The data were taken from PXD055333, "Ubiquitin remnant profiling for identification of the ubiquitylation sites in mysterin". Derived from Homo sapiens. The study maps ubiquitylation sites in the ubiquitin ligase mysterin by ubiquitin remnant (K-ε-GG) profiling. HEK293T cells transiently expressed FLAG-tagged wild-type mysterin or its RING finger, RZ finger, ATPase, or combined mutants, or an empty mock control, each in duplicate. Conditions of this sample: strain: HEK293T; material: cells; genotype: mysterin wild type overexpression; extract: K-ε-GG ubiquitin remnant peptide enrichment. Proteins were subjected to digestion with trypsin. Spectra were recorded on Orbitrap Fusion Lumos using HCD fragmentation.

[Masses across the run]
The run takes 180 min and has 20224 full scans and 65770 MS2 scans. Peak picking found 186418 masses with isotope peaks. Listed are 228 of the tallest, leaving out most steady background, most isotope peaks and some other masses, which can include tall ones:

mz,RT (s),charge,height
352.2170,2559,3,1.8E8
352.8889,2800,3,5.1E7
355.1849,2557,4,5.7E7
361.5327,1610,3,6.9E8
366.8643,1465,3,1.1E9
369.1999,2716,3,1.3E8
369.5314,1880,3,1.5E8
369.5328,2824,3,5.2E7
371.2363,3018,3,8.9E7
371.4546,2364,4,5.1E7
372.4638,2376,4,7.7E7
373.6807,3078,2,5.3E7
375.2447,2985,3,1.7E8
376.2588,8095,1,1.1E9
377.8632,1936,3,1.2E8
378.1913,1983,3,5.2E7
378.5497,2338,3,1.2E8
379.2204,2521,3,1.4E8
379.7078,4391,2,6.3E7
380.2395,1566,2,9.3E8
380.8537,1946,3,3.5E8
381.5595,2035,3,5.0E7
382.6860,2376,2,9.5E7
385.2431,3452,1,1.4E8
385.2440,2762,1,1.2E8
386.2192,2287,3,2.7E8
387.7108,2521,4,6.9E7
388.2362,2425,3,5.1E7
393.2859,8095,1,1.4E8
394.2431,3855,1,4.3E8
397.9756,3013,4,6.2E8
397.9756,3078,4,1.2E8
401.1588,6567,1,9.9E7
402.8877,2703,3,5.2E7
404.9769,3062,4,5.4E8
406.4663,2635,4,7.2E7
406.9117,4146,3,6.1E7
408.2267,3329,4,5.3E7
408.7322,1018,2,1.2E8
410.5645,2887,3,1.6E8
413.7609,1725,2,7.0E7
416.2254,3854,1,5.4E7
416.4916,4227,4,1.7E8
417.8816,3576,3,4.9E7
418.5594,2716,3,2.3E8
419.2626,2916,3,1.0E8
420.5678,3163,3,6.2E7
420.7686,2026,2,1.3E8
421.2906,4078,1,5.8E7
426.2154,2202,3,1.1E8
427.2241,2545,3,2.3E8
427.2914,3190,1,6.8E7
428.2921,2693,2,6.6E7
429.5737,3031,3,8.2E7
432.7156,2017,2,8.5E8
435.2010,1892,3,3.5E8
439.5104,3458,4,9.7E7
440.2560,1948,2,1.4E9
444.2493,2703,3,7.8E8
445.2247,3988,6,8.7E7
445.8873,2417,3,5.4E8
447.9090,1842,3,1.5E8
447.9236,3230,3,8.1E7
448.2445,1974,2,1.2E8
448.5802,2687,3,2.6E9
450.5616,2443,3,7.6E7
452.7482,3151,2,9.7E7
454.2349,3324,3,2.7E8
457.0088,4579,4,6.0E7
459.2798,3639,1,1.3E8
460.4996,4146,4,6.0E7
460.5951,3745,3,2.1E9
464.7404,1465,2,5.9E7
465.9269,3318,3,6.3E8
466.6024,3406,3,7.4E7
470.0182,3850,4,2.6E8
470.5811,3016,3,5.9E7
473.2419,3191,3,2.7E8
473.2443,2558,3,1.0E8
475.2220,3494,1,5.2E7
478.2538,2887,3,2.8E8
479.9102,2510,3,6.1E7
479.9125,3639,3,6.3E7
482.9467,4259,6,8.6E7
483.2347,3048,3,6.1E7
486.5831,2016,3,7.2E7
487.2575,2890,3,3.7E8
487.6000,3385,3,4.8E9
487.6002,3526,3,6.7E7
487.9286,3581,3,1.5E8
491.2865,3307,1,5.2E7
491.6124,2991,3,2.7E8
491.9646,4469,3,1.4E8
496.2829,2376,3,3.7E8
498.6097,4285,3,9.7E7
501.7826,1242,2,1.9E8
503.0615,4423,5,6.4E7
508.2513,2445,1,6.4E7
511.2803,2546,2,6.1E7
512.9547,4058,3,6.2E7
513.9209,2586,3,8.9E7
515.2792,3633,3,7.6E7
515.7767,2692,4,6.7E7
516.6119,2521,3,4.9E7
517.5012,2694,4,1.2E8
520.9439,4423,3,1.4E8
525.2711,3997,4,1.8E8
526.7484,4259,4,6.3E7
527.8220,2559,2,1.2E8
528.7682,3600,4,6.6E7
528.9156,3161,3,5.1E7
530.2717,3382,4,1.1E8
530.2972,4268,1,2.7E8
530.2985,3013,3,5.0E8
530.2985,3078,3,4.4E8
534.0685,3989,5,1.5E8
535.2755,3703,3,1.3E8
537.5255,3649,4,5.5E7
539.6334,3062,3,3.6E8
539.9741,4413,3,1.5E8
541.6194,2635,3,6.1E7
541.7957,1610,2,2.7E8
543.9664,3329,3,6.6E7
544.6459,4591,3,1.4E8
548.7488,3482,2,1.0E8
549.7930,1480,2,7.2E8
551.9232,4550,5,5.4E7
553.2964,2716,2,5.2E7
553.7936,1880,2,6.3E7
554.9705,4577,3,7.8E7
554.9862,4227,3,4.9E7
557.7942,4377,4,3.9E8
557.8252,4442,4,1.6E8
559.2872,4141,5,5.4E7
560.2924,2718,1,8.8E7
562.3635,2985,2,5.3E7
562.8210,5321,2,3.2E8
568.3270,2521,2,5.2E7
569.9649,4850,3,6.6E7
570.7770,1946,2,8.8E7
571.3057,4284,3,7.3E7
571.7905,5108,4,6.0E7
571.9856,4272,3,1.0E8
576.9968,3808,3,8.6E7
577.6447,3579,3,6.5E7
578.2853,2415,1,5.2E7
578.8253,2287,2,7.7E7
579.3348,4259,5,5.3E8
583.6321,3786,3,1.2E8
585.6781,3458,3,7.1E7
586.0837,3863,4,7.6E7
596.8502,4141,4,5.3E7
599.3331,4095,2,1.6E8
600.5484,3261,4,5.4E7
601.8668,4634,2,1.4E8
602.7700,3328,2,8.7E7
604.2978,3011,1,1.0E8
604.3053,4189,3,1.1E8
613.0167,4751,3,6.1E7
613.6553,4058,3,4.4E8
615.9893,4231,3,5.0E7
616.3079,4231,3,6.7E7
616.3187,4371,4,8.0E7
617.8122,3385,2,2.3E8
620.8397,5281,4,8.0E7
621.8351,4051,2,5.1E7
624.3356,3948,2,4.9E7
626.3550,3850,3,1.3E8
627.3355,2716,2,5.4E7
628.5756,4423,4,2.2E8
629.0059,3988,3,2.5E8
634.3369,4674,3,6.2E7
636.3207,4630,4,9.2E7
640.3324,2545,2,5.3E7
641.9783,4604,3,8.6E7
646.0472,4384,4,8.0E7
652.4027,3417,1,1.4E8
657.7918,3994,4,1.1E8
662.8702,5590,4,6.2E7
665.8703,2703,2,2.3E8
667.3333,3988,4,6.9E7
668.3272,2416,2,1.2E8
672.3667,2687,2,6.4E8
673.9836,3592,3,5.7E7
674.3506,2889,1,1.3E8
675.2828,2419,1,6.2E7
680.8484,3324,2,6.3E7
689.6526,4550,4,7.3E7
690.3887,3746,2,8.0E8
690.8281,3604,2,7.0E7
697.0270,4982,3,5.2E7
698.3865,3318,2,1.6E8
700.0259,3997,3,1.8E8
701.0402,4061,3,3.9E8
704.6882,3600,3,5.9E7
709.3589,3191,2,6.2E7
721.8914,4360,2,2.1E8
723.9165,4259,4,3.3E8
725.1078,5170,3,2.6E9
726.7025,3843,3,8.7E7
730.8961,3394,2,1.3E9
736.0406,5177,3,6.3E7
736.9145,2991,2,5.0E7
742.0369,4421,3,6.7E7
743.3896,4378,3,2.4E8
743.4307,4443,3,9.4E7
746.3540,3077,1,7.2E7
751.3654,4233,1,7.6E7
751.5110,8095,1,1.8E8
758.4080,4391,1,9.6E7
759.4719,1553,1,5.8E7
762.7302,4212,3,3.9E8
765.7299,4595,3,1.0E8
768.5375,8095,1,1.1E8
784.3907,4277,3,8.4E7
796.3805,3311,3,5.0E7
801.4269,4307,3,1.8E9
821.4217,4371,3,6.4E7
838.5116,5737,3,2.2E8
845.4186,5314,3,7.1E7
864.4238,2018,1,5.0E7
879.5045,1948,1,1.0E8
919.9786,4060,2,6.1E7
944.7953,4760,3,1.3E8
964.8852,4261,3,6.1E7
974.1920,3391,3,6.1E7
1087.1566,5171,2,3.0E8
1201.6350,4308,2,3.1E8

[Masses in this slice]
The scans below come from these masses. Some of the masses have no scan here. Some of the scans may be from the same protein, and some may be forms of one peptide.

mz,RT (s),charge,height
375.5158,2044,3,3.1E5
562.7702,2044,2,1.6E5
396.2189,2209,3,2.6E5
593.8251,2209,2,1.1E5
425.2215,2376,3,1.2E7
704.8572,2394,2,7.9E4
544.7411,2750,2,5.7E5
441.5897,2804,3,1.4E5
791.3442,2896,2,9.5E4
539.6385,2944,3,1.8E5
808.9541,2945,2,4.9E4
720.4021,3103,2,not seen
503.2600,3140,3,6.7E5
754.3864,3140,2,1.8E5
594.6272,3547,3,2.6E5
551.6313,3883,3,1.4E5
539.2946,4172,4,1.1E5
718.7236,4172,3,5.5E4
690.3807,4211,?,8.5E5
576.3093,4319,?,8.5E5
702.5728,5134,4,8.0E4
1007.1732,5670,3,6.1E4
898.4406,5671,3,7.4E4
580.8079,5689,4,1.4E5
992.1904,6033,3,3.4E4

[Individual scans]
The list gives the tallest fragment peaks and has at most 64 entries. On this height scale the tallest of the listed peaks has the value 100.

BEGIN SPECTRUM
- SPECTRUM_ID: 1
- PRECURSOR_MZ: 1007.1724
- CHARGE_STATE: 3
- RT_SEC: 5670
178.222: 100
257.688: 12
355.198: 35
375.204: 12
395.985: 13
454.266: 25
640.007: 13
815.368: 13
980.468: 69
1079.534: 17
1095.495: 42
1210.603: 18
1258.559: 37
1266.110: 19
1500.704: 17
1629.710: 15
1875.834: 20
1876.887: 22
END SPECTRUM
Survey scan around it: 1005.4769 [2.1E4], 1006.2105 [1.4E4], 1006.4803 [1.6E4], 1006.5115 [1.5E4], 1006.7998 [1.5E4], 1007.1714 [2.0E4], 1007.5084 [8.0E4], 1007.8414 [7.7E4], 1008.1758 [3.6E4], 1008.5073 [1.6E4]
Peptide: SALTVQFVQGIFVEK[GG]YDPTIEDSYR
Probability correct: 0.90
Alternatives: n/a
Source protein: Ras-related protein Rap-1A (RAP1A, P62834) (or a close relative)
Fragment ions: [(980.468, "y(8)"), (1095.495, "y(9)"), (1258.559, "y(10)"), (355.198, "b(4)-18"), (454.266, "b(5)-18"), (1266.110, "y(20)-17^2+"), (1210.603, "y(19)^2+"), (1500.704, "y(11)"), (1629.710, "y(12)"), (815.368, "y(12)^2+"), (375.204, "int. VQF")]

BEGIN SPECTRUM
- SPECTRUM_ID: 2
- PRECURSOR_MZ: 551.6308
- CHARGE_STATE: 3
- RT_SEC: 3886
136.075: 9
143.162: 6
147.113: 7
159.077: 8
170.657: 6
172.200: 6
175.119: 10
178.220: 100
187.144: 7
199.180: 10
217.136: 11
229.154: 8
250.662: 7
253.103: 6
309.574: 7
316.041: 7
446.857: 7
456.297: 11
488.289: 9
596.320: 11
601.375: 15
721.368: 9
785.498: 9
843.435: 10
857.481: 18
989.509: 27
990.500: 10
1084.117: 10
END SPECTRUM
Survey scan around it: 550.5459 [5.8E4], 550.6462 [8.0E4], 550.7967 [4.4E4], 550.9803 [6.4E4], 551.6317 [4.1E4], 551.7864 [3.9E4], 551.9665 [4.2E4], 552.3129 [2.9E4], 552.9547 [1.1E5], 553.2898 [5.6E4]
Peptide: SATIC[Carbamidomethyl]YTAALLK[GG]AR
Probability correct: 0.90
Alternatives: n/a
Source protein: Suppressor of tumorigenicity 7 protein (ST7, Q9NRC1)
Fragment ions: [(601.375, "y(4)"), (175.119, "y(1)"), (136.075, "Imm-Y"), (488.289, "y(3)"), (785.498, "y(6)"), (159.077, "b(2)")]

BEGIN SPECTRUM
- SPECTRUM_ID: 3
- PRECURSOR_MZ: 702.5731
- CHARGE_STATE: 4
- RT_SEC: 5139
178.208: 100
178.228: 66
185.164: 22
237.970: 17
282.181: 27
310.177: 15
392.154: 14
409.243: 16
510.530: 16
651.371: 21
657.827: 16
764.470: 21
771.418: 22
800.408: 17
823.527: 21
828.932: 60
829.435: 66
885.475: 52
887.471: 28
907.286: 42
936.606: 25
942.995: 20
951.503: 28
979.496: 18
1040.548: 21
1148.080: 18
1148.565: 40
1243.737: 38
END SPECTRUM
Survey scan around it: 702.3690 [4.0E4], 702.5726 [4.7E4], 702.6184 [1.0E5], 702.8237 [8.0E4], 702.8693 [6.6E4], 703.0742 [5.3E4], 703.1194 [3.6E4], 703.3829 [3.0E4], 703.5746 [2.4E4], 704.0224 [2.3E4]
Peptide: LADC[Carbamidomethyl]DC[Carbamidomethyl]DGMLDEEEFALAK[GG]HLIK
Probability correct: 0.65
Alternatives: LADC[Carbamidomethyl]DC[Carbamidomethyl]DGMLDEEEFALAKHLIK[GG] (confidence 0.20)
Source protein: EH domain-containing protein 4 (EHD4, Q9H223)
Fragment ions (first sequence): [(829.435, "y(13)^2+ iso1"), (828.932, "y(13)^2+"), (885.475, "y(14)^2+"), (907.286, "b(8)"), (936.606, "y(7)"), (771.418, "y(12)^2+"), (823.527, "y(6)"), (979.496, "y(16)^2+")]

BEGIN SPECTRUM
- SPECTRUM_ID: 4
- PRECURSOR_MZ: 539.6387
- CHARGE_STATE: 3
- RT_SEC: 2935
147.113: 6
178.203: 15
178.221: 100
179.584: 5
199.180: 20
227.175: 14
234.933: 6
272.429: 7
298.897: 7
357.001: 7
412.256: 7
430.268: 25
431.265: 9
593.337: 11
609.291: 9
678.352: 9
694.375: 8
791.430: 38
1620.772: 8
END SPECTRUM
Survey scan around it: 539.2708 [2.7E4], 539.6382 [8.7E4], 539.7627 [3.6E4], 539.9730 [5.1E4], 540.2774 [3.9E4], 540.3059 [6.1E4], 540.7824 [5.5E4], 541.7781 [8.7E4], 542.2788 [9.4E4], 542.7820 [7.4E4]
Peptide: ILQK[GG]TQPTYPSVK
Probability correct: 0.99
Alternatives: n/a
Source protein: NF-kappa-B-repressing factor (NKRF, O15226)
Fragment ions: [(791.430, "y(7)"), (430.268, "y(4)"), (199.180, "a(2)"), (227.175, "b(2)"), (593.337, "y(5)"), (694.375, "y(6)"), (412.256, "y(4)-18"), (147.113, "y(1)")]

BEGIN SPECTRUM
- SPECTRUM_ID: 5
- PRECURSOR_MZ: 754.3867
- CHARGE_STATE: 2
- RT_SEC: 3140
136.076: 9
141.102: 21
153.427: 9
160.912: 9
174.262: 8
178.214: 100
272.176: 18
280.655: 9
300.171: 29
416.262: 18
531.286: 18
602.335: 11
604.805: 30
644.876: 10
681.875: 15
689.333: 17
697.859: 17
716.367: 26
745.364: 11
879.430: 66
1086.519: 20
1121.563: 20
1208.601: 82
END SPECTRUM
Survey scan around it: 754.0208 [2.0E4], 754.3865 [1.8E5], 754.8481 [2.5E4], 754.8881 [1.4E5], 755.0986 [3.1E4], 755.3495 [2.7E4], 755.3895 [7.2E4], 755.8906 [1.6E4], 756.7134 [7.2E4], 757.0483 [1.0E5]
Peptide: LWSK[GG]YNADQIR
Probability correct: 0.99
Alternatives: n/a
Source protein: Ubiquitin-protein ligase E3A (UBE3A, Q05086)
Fragment ions: [(1208.601, "y(9)"), (879.430, "y(7)"), (604.805, "y(9)^2+"), (300.171, "b(2)"), (716.367, "y(6)"), (1121.563, "y(8)"), (272.176, "a(2)"), (531.286, "y(4)"), (416.262, "y(3)"), (689.333, "y(10)-17^2+"), (136.076, "Imm-Y")]

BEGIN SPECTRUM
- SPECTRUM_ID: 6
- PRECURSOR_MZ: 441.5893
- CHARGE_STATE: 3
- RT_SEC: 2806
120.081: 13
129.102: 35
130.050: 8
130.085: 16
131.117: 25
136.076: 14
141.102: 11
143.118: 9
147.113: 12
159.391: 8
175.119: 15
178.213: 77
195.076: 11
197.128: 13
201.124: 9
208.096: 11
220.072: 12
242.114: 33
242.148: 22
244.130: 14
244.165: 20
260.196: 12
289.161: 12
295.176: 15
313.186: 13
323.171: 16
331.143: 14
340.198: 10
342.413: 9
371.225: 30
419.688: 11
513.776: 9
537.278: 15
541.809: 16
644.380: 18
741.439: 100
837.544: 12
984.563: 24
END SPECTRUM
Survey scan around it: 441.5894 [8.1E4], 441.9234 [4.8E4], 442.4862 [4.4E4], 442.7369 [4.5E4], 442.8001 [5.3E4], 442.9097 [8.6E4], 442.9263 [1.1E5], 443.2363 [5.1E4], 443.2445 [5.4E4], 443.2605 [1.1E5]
Peptide: LQPGSVPK[GG]INR
Probability correct: 0.99
Alternatives: n/a
Source protein: Calponin-2 (CNN2, Q99439)
Fragment ions: [(741.439, "y(5)"), (242.114, "int. PGS"), (371.225, "y(5)^2+"), (984.563, "y(8)"), (242.148, "b(2)"), (644.380, "y(4)"), (175.119, "y(1)"), (244.130, "int. GSV"), (289.161, "y(2)")]

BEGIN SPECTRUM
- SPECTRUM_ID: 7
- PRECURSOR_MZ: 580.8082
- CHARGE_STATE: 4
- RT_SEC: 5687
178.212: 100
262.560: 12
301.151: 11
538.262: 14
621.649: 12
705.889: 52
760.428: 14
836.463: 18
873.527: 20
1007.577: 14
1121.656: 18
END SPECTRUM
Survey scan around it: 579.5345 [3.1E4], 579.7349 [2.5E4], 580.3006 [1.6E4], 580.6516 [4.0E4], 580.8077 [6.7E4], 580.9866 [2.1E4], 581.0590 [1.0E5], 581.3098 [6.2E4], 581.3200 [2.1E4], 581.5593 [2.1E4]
Peptide: VNSYWFITADHLIEK[GG]LRT
Probability correct: 0.60
Alternatives: something else (confidence 0.40)
Source protein: Adenosine 5'-monophosphoramidase HINT3 (HINT3, Q9NQE9), if the peptide is right
Fragment ions: [(705.889, "y(11)^2+"), (873.527, "y(6)"), (760.428, "y(5)"), (301.151, "b(3)")]

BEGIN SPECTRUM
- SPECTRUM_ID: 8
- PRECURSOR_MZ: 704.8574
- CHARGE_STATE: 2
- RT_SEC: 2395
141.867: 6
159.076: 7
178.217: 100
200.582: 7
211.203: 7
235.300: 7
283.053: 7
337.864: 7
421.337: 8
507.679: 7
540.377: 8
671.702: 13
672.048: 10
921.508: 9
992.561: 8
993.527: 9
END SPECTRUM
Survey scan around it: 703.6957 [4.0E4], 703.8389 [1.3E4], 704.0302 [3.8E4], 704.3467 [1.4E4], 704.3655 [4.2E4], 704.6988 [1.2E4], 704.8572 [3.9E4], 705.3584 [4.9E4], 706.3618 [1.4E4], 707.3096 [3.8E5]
Peptide: SAEEAYK[GG]QQIK
Probability correct: 0.80
Alternatives: SAEEAYKQQIK[GG] (confidence 0.10)
Source protein: NF-kappa-B-repressing factor (NKRF, O15226)
Fragment ions (first sequence): [(921.508, "y(6)"), (992.561, "y(7)"), (159.076, "b(2)")]

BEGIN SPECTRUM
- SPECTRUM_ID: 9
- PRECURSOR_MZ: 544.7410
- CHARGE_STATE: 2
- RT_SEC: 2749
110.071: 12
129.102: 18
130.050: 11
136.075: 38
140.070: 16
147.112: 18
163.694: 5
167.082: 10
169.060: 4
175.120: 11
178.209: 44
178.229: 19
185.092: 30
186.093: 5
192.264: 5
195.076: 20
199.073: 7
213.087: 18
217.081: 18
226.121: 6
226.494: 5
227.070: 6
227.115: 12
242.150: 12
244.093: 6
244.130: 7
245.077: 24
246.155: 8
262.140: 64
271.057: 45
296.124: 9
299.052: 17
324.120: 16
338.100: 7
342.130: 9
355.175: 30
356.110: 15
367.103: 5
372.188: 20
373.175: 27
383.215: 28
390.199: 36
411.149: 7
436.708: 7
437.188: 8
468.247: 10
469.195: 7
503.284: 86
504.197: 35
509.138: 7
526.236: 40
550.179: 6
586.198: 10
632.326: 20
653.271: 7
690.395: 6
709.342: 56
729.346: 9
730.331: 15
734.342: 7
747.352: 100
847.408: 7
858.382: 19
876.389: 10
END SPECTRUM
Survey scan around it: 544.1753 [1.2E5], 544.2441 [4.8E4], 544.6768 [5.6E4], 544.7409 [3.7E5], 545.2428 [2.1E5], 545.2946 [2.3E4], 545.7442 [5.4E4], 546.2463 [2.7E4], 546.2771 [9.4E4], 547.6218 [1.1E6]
Peptide: none found

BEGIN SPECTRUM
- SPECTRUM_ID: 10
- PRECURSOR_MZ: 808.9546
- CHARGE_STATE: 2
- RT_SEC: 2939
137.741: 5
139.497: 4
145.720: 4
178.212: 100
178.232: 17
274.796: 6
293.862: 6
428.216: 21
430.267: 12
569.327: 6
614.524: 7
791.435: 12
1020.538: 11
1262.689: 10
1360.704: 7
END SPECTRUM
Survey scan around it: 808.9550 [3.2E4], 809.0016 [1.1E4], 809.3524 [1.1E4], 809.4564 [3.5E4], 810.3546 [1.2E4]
Peptide: ILQK[GG]TQPTYPSVK
Probability correct: 0.90
Alternatives: n/a
Source protein: NF-kappa-B-repressing factor (NKRF, O15226)
Fragment ions: [(791.435, "y(7)"), (430.267, "y(4)"), (1020.538, "y(9)"), (1262.689, "y(10)")]

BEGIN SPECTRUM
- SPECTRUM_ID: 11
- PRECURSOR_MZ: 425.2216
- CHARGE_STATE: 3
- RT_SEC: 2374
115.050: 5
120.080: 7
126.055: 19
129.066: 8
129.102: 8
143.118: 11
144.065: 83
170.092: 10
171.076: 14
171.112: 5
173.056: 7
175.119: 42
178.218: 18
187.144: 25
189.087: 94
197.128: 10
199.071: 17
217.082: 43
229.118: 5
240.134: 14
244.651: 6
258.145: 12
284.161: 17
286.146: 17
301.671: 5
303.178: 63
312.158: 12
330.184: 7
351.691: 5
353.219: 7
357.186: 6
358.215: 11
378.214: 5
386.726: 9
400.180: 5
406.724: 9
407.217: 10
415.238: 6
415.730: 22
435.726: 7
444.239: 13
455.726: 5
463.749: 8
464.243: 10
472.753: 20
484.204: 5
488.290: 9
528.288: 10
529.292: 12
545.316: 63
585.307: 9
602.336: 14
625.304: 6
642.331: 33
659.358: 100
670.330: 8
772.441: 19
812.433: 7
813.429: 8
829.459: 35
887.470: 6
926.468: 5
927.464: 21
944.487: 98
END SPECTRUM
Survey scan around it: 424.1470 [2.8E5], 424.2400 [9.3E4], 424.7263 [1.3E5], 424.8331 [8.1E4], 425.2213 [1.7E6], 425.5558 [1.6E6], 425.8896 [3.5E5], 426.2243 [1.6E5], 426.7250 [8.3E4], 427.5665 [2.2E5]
Peptide: ESLDAVNVRDR
Probability correct: 0.70
Alternatives: ELSDAVNVRDR (confidence 0.05); something else (confidence 0.25)
Fragment ions (first sequence): [(659.358, "y(5)"), (944.487, "y(8)"), (189.087, "a(2)"), (545.316, "y(4)"), (217.082, "b(2)"), (175.119, "y(1)"), (829.459, "y(7)"), (642.331, "y(5)-17"), (927.464, "y(8)-17"), (472.753, "y(8)^2+"), (199.071, "b(2)-18"), (529.292, "y(9)^2+"), (312.158, "b(3)-18"), (143.118, "int. AV-28"), (528.288, "y(4)-17"), (406.724, "y(7)-17^2+"), (463.749, "y(8)-18^2+"), (812.433, "y(7)-17"), (330.184, "y(5)^2+"), (415.238, "y(7)^2+"), (171.112, "int. AV"), (229.118, "int. LD"), (400.180, "int. DAVN")]

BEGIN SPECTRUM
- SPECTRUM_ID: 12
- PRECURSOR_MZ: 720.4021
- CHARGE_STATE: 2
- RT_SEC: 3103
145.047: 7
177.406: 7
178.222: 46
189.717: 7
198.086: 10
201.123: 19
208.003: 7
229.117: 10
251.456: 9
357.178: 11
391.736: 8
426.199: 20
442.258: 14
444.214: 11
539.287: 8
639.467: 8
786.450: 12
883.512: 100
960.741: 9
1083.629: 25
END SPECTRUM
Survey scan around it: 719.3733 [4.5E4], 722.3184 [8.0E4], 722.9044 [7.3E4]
Peptide: DIQSLPQK[GG]AAVR
Probability correct: 0.90
Alternatives: n/a
Source protein: EH domain-containing protein 4 (EHD4, Q9H223)
Fragment ions: [(883.512, "y(7)"), (1083.629, "y(9)"), (426.199, "b(4)-18"), (201.123, "a(2)"), (442.258, "y(7)^2+"), (786.450, "y(6)"), (357.178, "b(3)"), (444.214, "b(4)"), (229.117, "b(2)"), (539.287, "b(5)-18")]

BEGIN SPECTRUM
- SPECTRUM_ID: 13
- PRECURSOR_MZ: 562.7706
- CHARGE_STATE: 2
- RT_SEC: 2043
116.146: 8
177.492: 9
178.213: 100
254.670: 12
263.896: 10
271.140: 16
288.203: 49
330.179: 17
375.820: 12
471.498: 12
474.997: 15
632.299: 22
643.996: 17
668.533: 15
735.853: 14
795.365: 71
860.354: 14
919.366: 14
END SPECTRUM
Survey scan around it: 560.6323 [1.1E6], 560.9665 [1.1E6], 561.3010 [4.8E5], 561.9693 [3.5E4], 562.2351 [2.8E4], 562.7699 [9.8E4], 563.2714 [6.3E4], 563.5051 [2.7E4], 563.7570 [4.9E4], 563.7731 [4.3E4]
Peptide: SK[GG]YNDDIR
Probability correct: 0.90
Alternatives: n/a
Source protein: Mitochondrial fission 1 protein (FIS1, Q9Y3D6)
Fragment ions: [(795.365, "y(6)"), (288.203, "y(2)"), (632.299, "y(5)"), (330.179, "b(2)")]

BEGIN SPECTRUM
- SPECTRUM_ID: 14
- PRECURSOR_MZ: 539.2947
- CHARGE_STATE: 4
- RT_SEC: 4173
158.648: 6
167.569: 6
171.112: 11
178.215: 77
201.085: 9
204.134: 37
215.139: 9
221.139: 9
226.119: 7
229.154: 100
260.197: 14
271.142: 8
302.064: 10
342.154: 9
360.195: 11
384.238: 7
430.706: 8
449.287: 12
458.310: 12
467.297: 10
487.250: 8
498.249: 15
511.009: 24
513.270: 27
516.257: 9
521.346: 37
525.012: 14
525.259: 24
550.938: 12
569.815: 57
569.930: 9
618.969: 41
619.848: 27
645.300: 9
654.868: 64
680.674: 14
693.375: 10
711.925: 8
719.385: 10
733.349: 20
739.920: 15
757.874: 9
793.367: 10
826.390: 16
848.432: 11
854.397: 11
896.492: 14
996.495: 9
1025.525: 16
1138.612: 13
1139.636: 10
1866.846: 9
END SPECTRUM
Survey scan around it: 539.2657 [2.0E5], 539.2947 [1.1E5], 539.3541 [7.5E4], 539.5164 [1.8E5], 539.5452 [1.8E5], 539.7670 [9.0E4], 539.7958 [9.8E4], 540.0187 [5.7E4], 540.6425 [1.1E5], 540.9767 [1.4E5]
Peptide: IQAAEYGLAVLEEK[GG]HQLK
Probability correct: 0.90
Alternatives: n/a
Source protein: Protein bicaudal D homolog 2 (BICD2, Q8TD16)
Fragment ions: [(654.868, "y(10)^2+"), (569.815, "y(8)^2+"), (513.270, "b(5)"), (733.349, "b(7)"), (1025.525, "y(7)"), (739.920, "y(12)^2+"), (896.492, "y(6)"), (260.197, "y(2)"), (1138.612, "y(8)"), (271.142, "int. QAA")]

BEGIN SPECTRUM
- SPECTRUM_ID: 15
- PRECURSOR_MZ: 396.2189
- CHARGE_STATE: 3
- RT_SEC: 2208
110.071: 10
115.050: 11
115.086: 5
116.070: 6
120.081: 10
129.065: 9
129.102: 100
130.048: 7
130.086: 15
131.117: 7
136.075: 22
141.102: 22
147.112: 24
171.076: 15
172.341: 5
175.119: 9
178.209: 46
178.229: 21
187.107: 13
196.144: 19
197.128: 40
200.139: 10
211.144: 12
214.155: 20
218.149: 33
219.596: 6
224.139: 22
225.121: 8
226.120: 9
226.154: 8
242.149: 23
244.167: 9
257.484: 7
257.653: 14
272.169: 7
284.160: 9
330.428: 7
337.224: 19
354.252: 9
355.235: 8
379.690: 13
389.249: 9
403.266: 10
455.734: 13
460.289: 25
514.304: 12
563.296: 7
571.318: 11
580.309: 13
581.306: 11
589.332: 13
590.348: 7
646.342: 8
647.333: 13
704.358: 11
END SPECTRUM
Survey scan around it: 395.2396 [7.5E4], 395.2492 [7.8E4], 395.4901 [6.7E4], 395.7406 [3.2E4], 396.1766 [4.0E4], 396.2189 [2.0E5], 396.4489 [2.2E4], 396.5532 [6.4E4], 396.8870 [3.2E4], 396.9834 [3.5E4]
Peptide: QLLQDEK[GG]AK
Probability correct: 0.99
Alternatives: n/a
Source protein: Tax1-binding protein 1 (TAX1BP1, Q86VP1)
Fragment ions: [(129.102, "y(1)-18"), (218.149, "y(2)"), (460.289, "y(3)"), (147.112, "y(1)"), (242.149, "b(2)"), (224.139, "b(2)-18"), (214.155, "a(2)"), (337.224, "b(3)-18"), (130.086, "y(1)-17"), (580.309, "b(5)-18"), (589.332, "y(4)"), (571.318, "y(4)-18"), (704.358, "y(5)"), (200.139, "y(2)-18"), (225.121, "b(2)-17"), (355.235, "b(3)")]

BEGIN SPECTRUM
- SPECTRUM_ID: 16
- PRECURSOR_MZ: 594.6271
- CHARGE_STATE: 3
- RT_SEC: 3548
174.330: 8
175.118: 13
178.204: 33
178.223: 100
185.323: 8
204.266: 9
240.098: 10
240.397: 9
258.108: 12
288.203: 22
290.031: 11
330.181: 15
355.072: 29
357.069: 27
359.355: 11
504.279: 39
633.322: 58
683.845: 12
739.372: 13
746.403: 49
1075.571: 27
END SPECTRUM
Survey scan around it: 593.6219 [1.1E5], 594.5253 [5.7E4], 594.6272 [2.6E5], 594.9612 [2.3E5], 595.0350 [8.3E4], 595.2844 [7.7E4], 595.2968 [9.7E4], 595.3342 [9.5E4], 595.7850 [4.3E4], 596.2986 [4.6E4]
Peptide: GTEQYQSK[GG]LESELR
Probability correct: 0.99
Alternatives: n/a
Source protein: DNA primase large subunit (PRIM2, P49643)
Fragment ions: [(633.322, "y(5)"), (746.403, "y(6)"), (504.279, "y(4)"), (1075.571, "y(8)"), (288.203, "y(2)"), (739.372, "y(11)-17^2+"), (175.118, "y(1)"), (258.108, "int. EQ"), (683.845, "y(10)^2+"), (240.098, "int. EQ-18")]

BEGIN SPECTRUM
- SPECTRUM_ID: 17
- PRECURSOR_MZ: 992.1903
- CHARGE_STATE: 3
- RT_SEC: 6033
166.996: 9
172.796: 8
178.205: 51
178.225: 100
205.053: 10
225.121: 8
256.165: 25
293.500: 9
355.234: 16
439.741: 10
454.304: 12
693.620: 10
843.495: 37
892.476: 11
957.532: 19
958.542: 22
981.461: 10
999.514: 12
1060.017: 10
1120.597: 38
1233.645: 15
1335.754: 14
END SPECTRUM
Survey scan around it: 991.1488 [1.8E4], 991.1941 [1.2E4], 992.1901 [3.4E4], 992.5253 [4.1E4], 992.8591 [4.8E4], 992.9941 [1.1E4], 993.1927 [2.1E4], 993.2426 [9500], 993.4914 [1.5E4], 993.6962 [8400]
Peptide: AALVVLENYYK[GG]DFTIYNPNLLTASK
Probability correct: 0.90
Alternatives: n/a
Source protein: Vang-like protein 1 (VANGL1, Q8TAA9)
Fragment ions: [(1120.597, "y(10)"), (843.495, "y(8)"), (256.165, "b(3)"), (958.542, "y(9) iso1"), (957.532, "y(9)"), (355.234, "b(4)"), (454.304, "b(5)")]

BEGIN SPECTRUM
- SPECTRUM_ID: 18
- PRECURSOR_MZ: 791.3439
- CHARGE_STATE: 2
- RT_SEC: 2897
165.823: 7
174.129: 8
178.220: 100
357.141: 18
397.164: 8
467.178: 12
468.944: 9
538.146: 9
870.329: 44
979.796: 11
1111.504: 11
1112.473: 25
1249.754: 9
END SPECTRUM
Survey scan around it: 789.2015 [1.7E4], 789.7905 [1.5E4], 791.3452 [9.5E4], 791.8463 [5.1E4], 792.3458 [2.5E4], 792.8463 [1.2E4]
Peptide: [Acetyl]-AENLK[GG]GC[Carbamidomethyl]SVC[Carbamidomethyl]C[Carbamidomethyl]K
Probability correct: 0.90
Alternatives: n/a
Source protein: Histone-lysine N-methyltransferase SUV39H1 (SUV39H1, O43463)
Fragment ions: [(870.329, "y(7)"), (1112.473, "y(8)"), (357.141, "b(3)"), (467.178, "y(3)")]

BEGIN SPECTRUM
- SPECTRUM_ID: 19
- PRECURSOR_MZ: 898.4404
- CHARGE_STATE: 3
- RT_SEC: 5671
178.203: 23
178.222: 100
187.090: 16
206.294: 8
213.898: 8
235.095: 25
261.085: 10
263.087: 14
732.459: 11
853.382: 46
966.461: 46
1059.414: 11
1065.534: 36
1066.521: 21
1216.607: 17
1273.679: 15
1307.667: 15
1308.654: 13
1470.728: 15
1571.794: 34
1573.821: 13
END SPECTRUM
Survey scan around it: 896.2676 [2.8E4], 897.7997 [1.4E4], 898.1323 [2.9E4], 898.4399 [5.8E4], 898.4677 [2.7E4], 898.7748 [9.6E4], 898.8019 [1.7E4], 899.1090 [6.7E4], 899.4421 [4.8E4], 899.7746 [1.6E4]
Peptide: MMETFQQLITYK[GG]VISNEFNSR
Probability correct: 0.90
Alternatives: n/a
Source protein: Ubiquitin-protein ligase E3A (UBE3A, Q05086)
Fragment ions: [(966.461, "y(8)"), (853.382, "y(7)"), (1065.534, "y(9)"), (1571.794, "y(12)"), (235.095, "a(2)"), (1216.607, "b(19)^2+"), (1470.728, "y(11)"), (1307.667, "y(10)"), (263.087, "b(2)")]

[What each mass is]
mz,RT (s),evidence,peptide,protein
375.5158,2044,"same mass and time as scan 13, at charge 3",SK[GG]YNDDIR,FIS1
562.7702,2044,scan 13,SK[GG]YNDDIR,FIS1
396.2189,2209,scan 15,QLLQDEK[GG]AK,TAX1BP1
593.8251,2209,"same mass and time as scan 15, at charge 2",QLLQDEK[GG]AK,TAX1BP1
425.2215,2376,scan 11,ESLDAVNVRDR (uncertain),-
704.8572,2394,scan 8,SAEEAYK[GG]QQIK (site uncertain),NKRF
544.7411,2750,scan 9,not assigned,-
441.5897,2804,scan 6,LQPGSVPK[GG]INR,CNN2
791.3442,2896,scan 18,[Acetyl]-AENLK[GG]GC[Carbamidomethyl]SVC[Carbamidomethyl]C[Carbamidomethyl]K,SUV39H1
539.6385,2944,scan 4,ILQK[GG]TQPTYPSVK,NKRF
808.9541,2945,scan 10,ILQK[GG]TQPTYPSVK,NKRF
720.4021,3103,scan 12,DIQSLPQK[GG]AAVR,EHD4
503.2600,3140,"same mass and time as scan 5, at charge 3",LWSK[GG]YNADQIR,UBE3A
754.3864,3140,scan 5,LWSK[GG]YNADQIR,UBE3A
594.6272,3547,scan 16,GTEQYQSK[GG]LESELR,PRIM2
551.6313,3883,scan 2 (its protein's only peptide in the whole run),SATIC[Carbamidomethyl]YTAALLK[GG]AR,ST7 (rests on one peptide)
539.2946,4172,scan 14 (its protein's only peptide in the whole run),IQAAEYGLAVLEEK[GG]HQLK,BICD2 (rests on one peptide)
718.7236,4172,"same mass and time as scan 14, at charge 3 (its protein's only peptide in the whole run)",IQAAEYGLAVLEEK[GG]HQLK,BICD2 (rests on one peptide)
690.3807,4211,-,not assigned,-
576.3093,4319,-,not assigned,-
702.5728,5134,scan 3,LADC[Carbamidomethyl]DC[Carbamidomethyl]DGMLDEEEFALAK[GG]HLIK (site uncertain),EHD4
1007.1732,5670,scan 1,SALTVQFVQGIFVEK[GG]YDPTIEDSYR,RAP1A (or a close relative)
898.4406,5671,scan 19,MMETFQQLITYK[GG]VISNEFNSR,UBE3A
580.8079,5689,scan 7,VNSYWFITADHLIEK[GG]LRT (uncertain),"HINT3, if the peptide is right"
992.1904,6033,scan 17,AALVVLENYYK[GG]DFTIYNPNLLTASK,VANGL1

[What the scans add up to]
- Scans 3 and 12: 2 peptides of EH domain-containing protein 4 (EHD4, Q9H223). These scans cover residues 284-295 and 490-512 of its 541 residues.
- Scans 4, 8 and 10: 2 peptides of NF-kappa-B-repressing factor (NKRF, O15226). These scans cover residues 408-420 and 540-550 of its 690 residues.
- Scans 5 and 19: 2 peptides of Ubiquitin-protein ligase E3A (UBE3A, Q05086). These scans cover residues 327-337 and 339-359 of its 875 residues.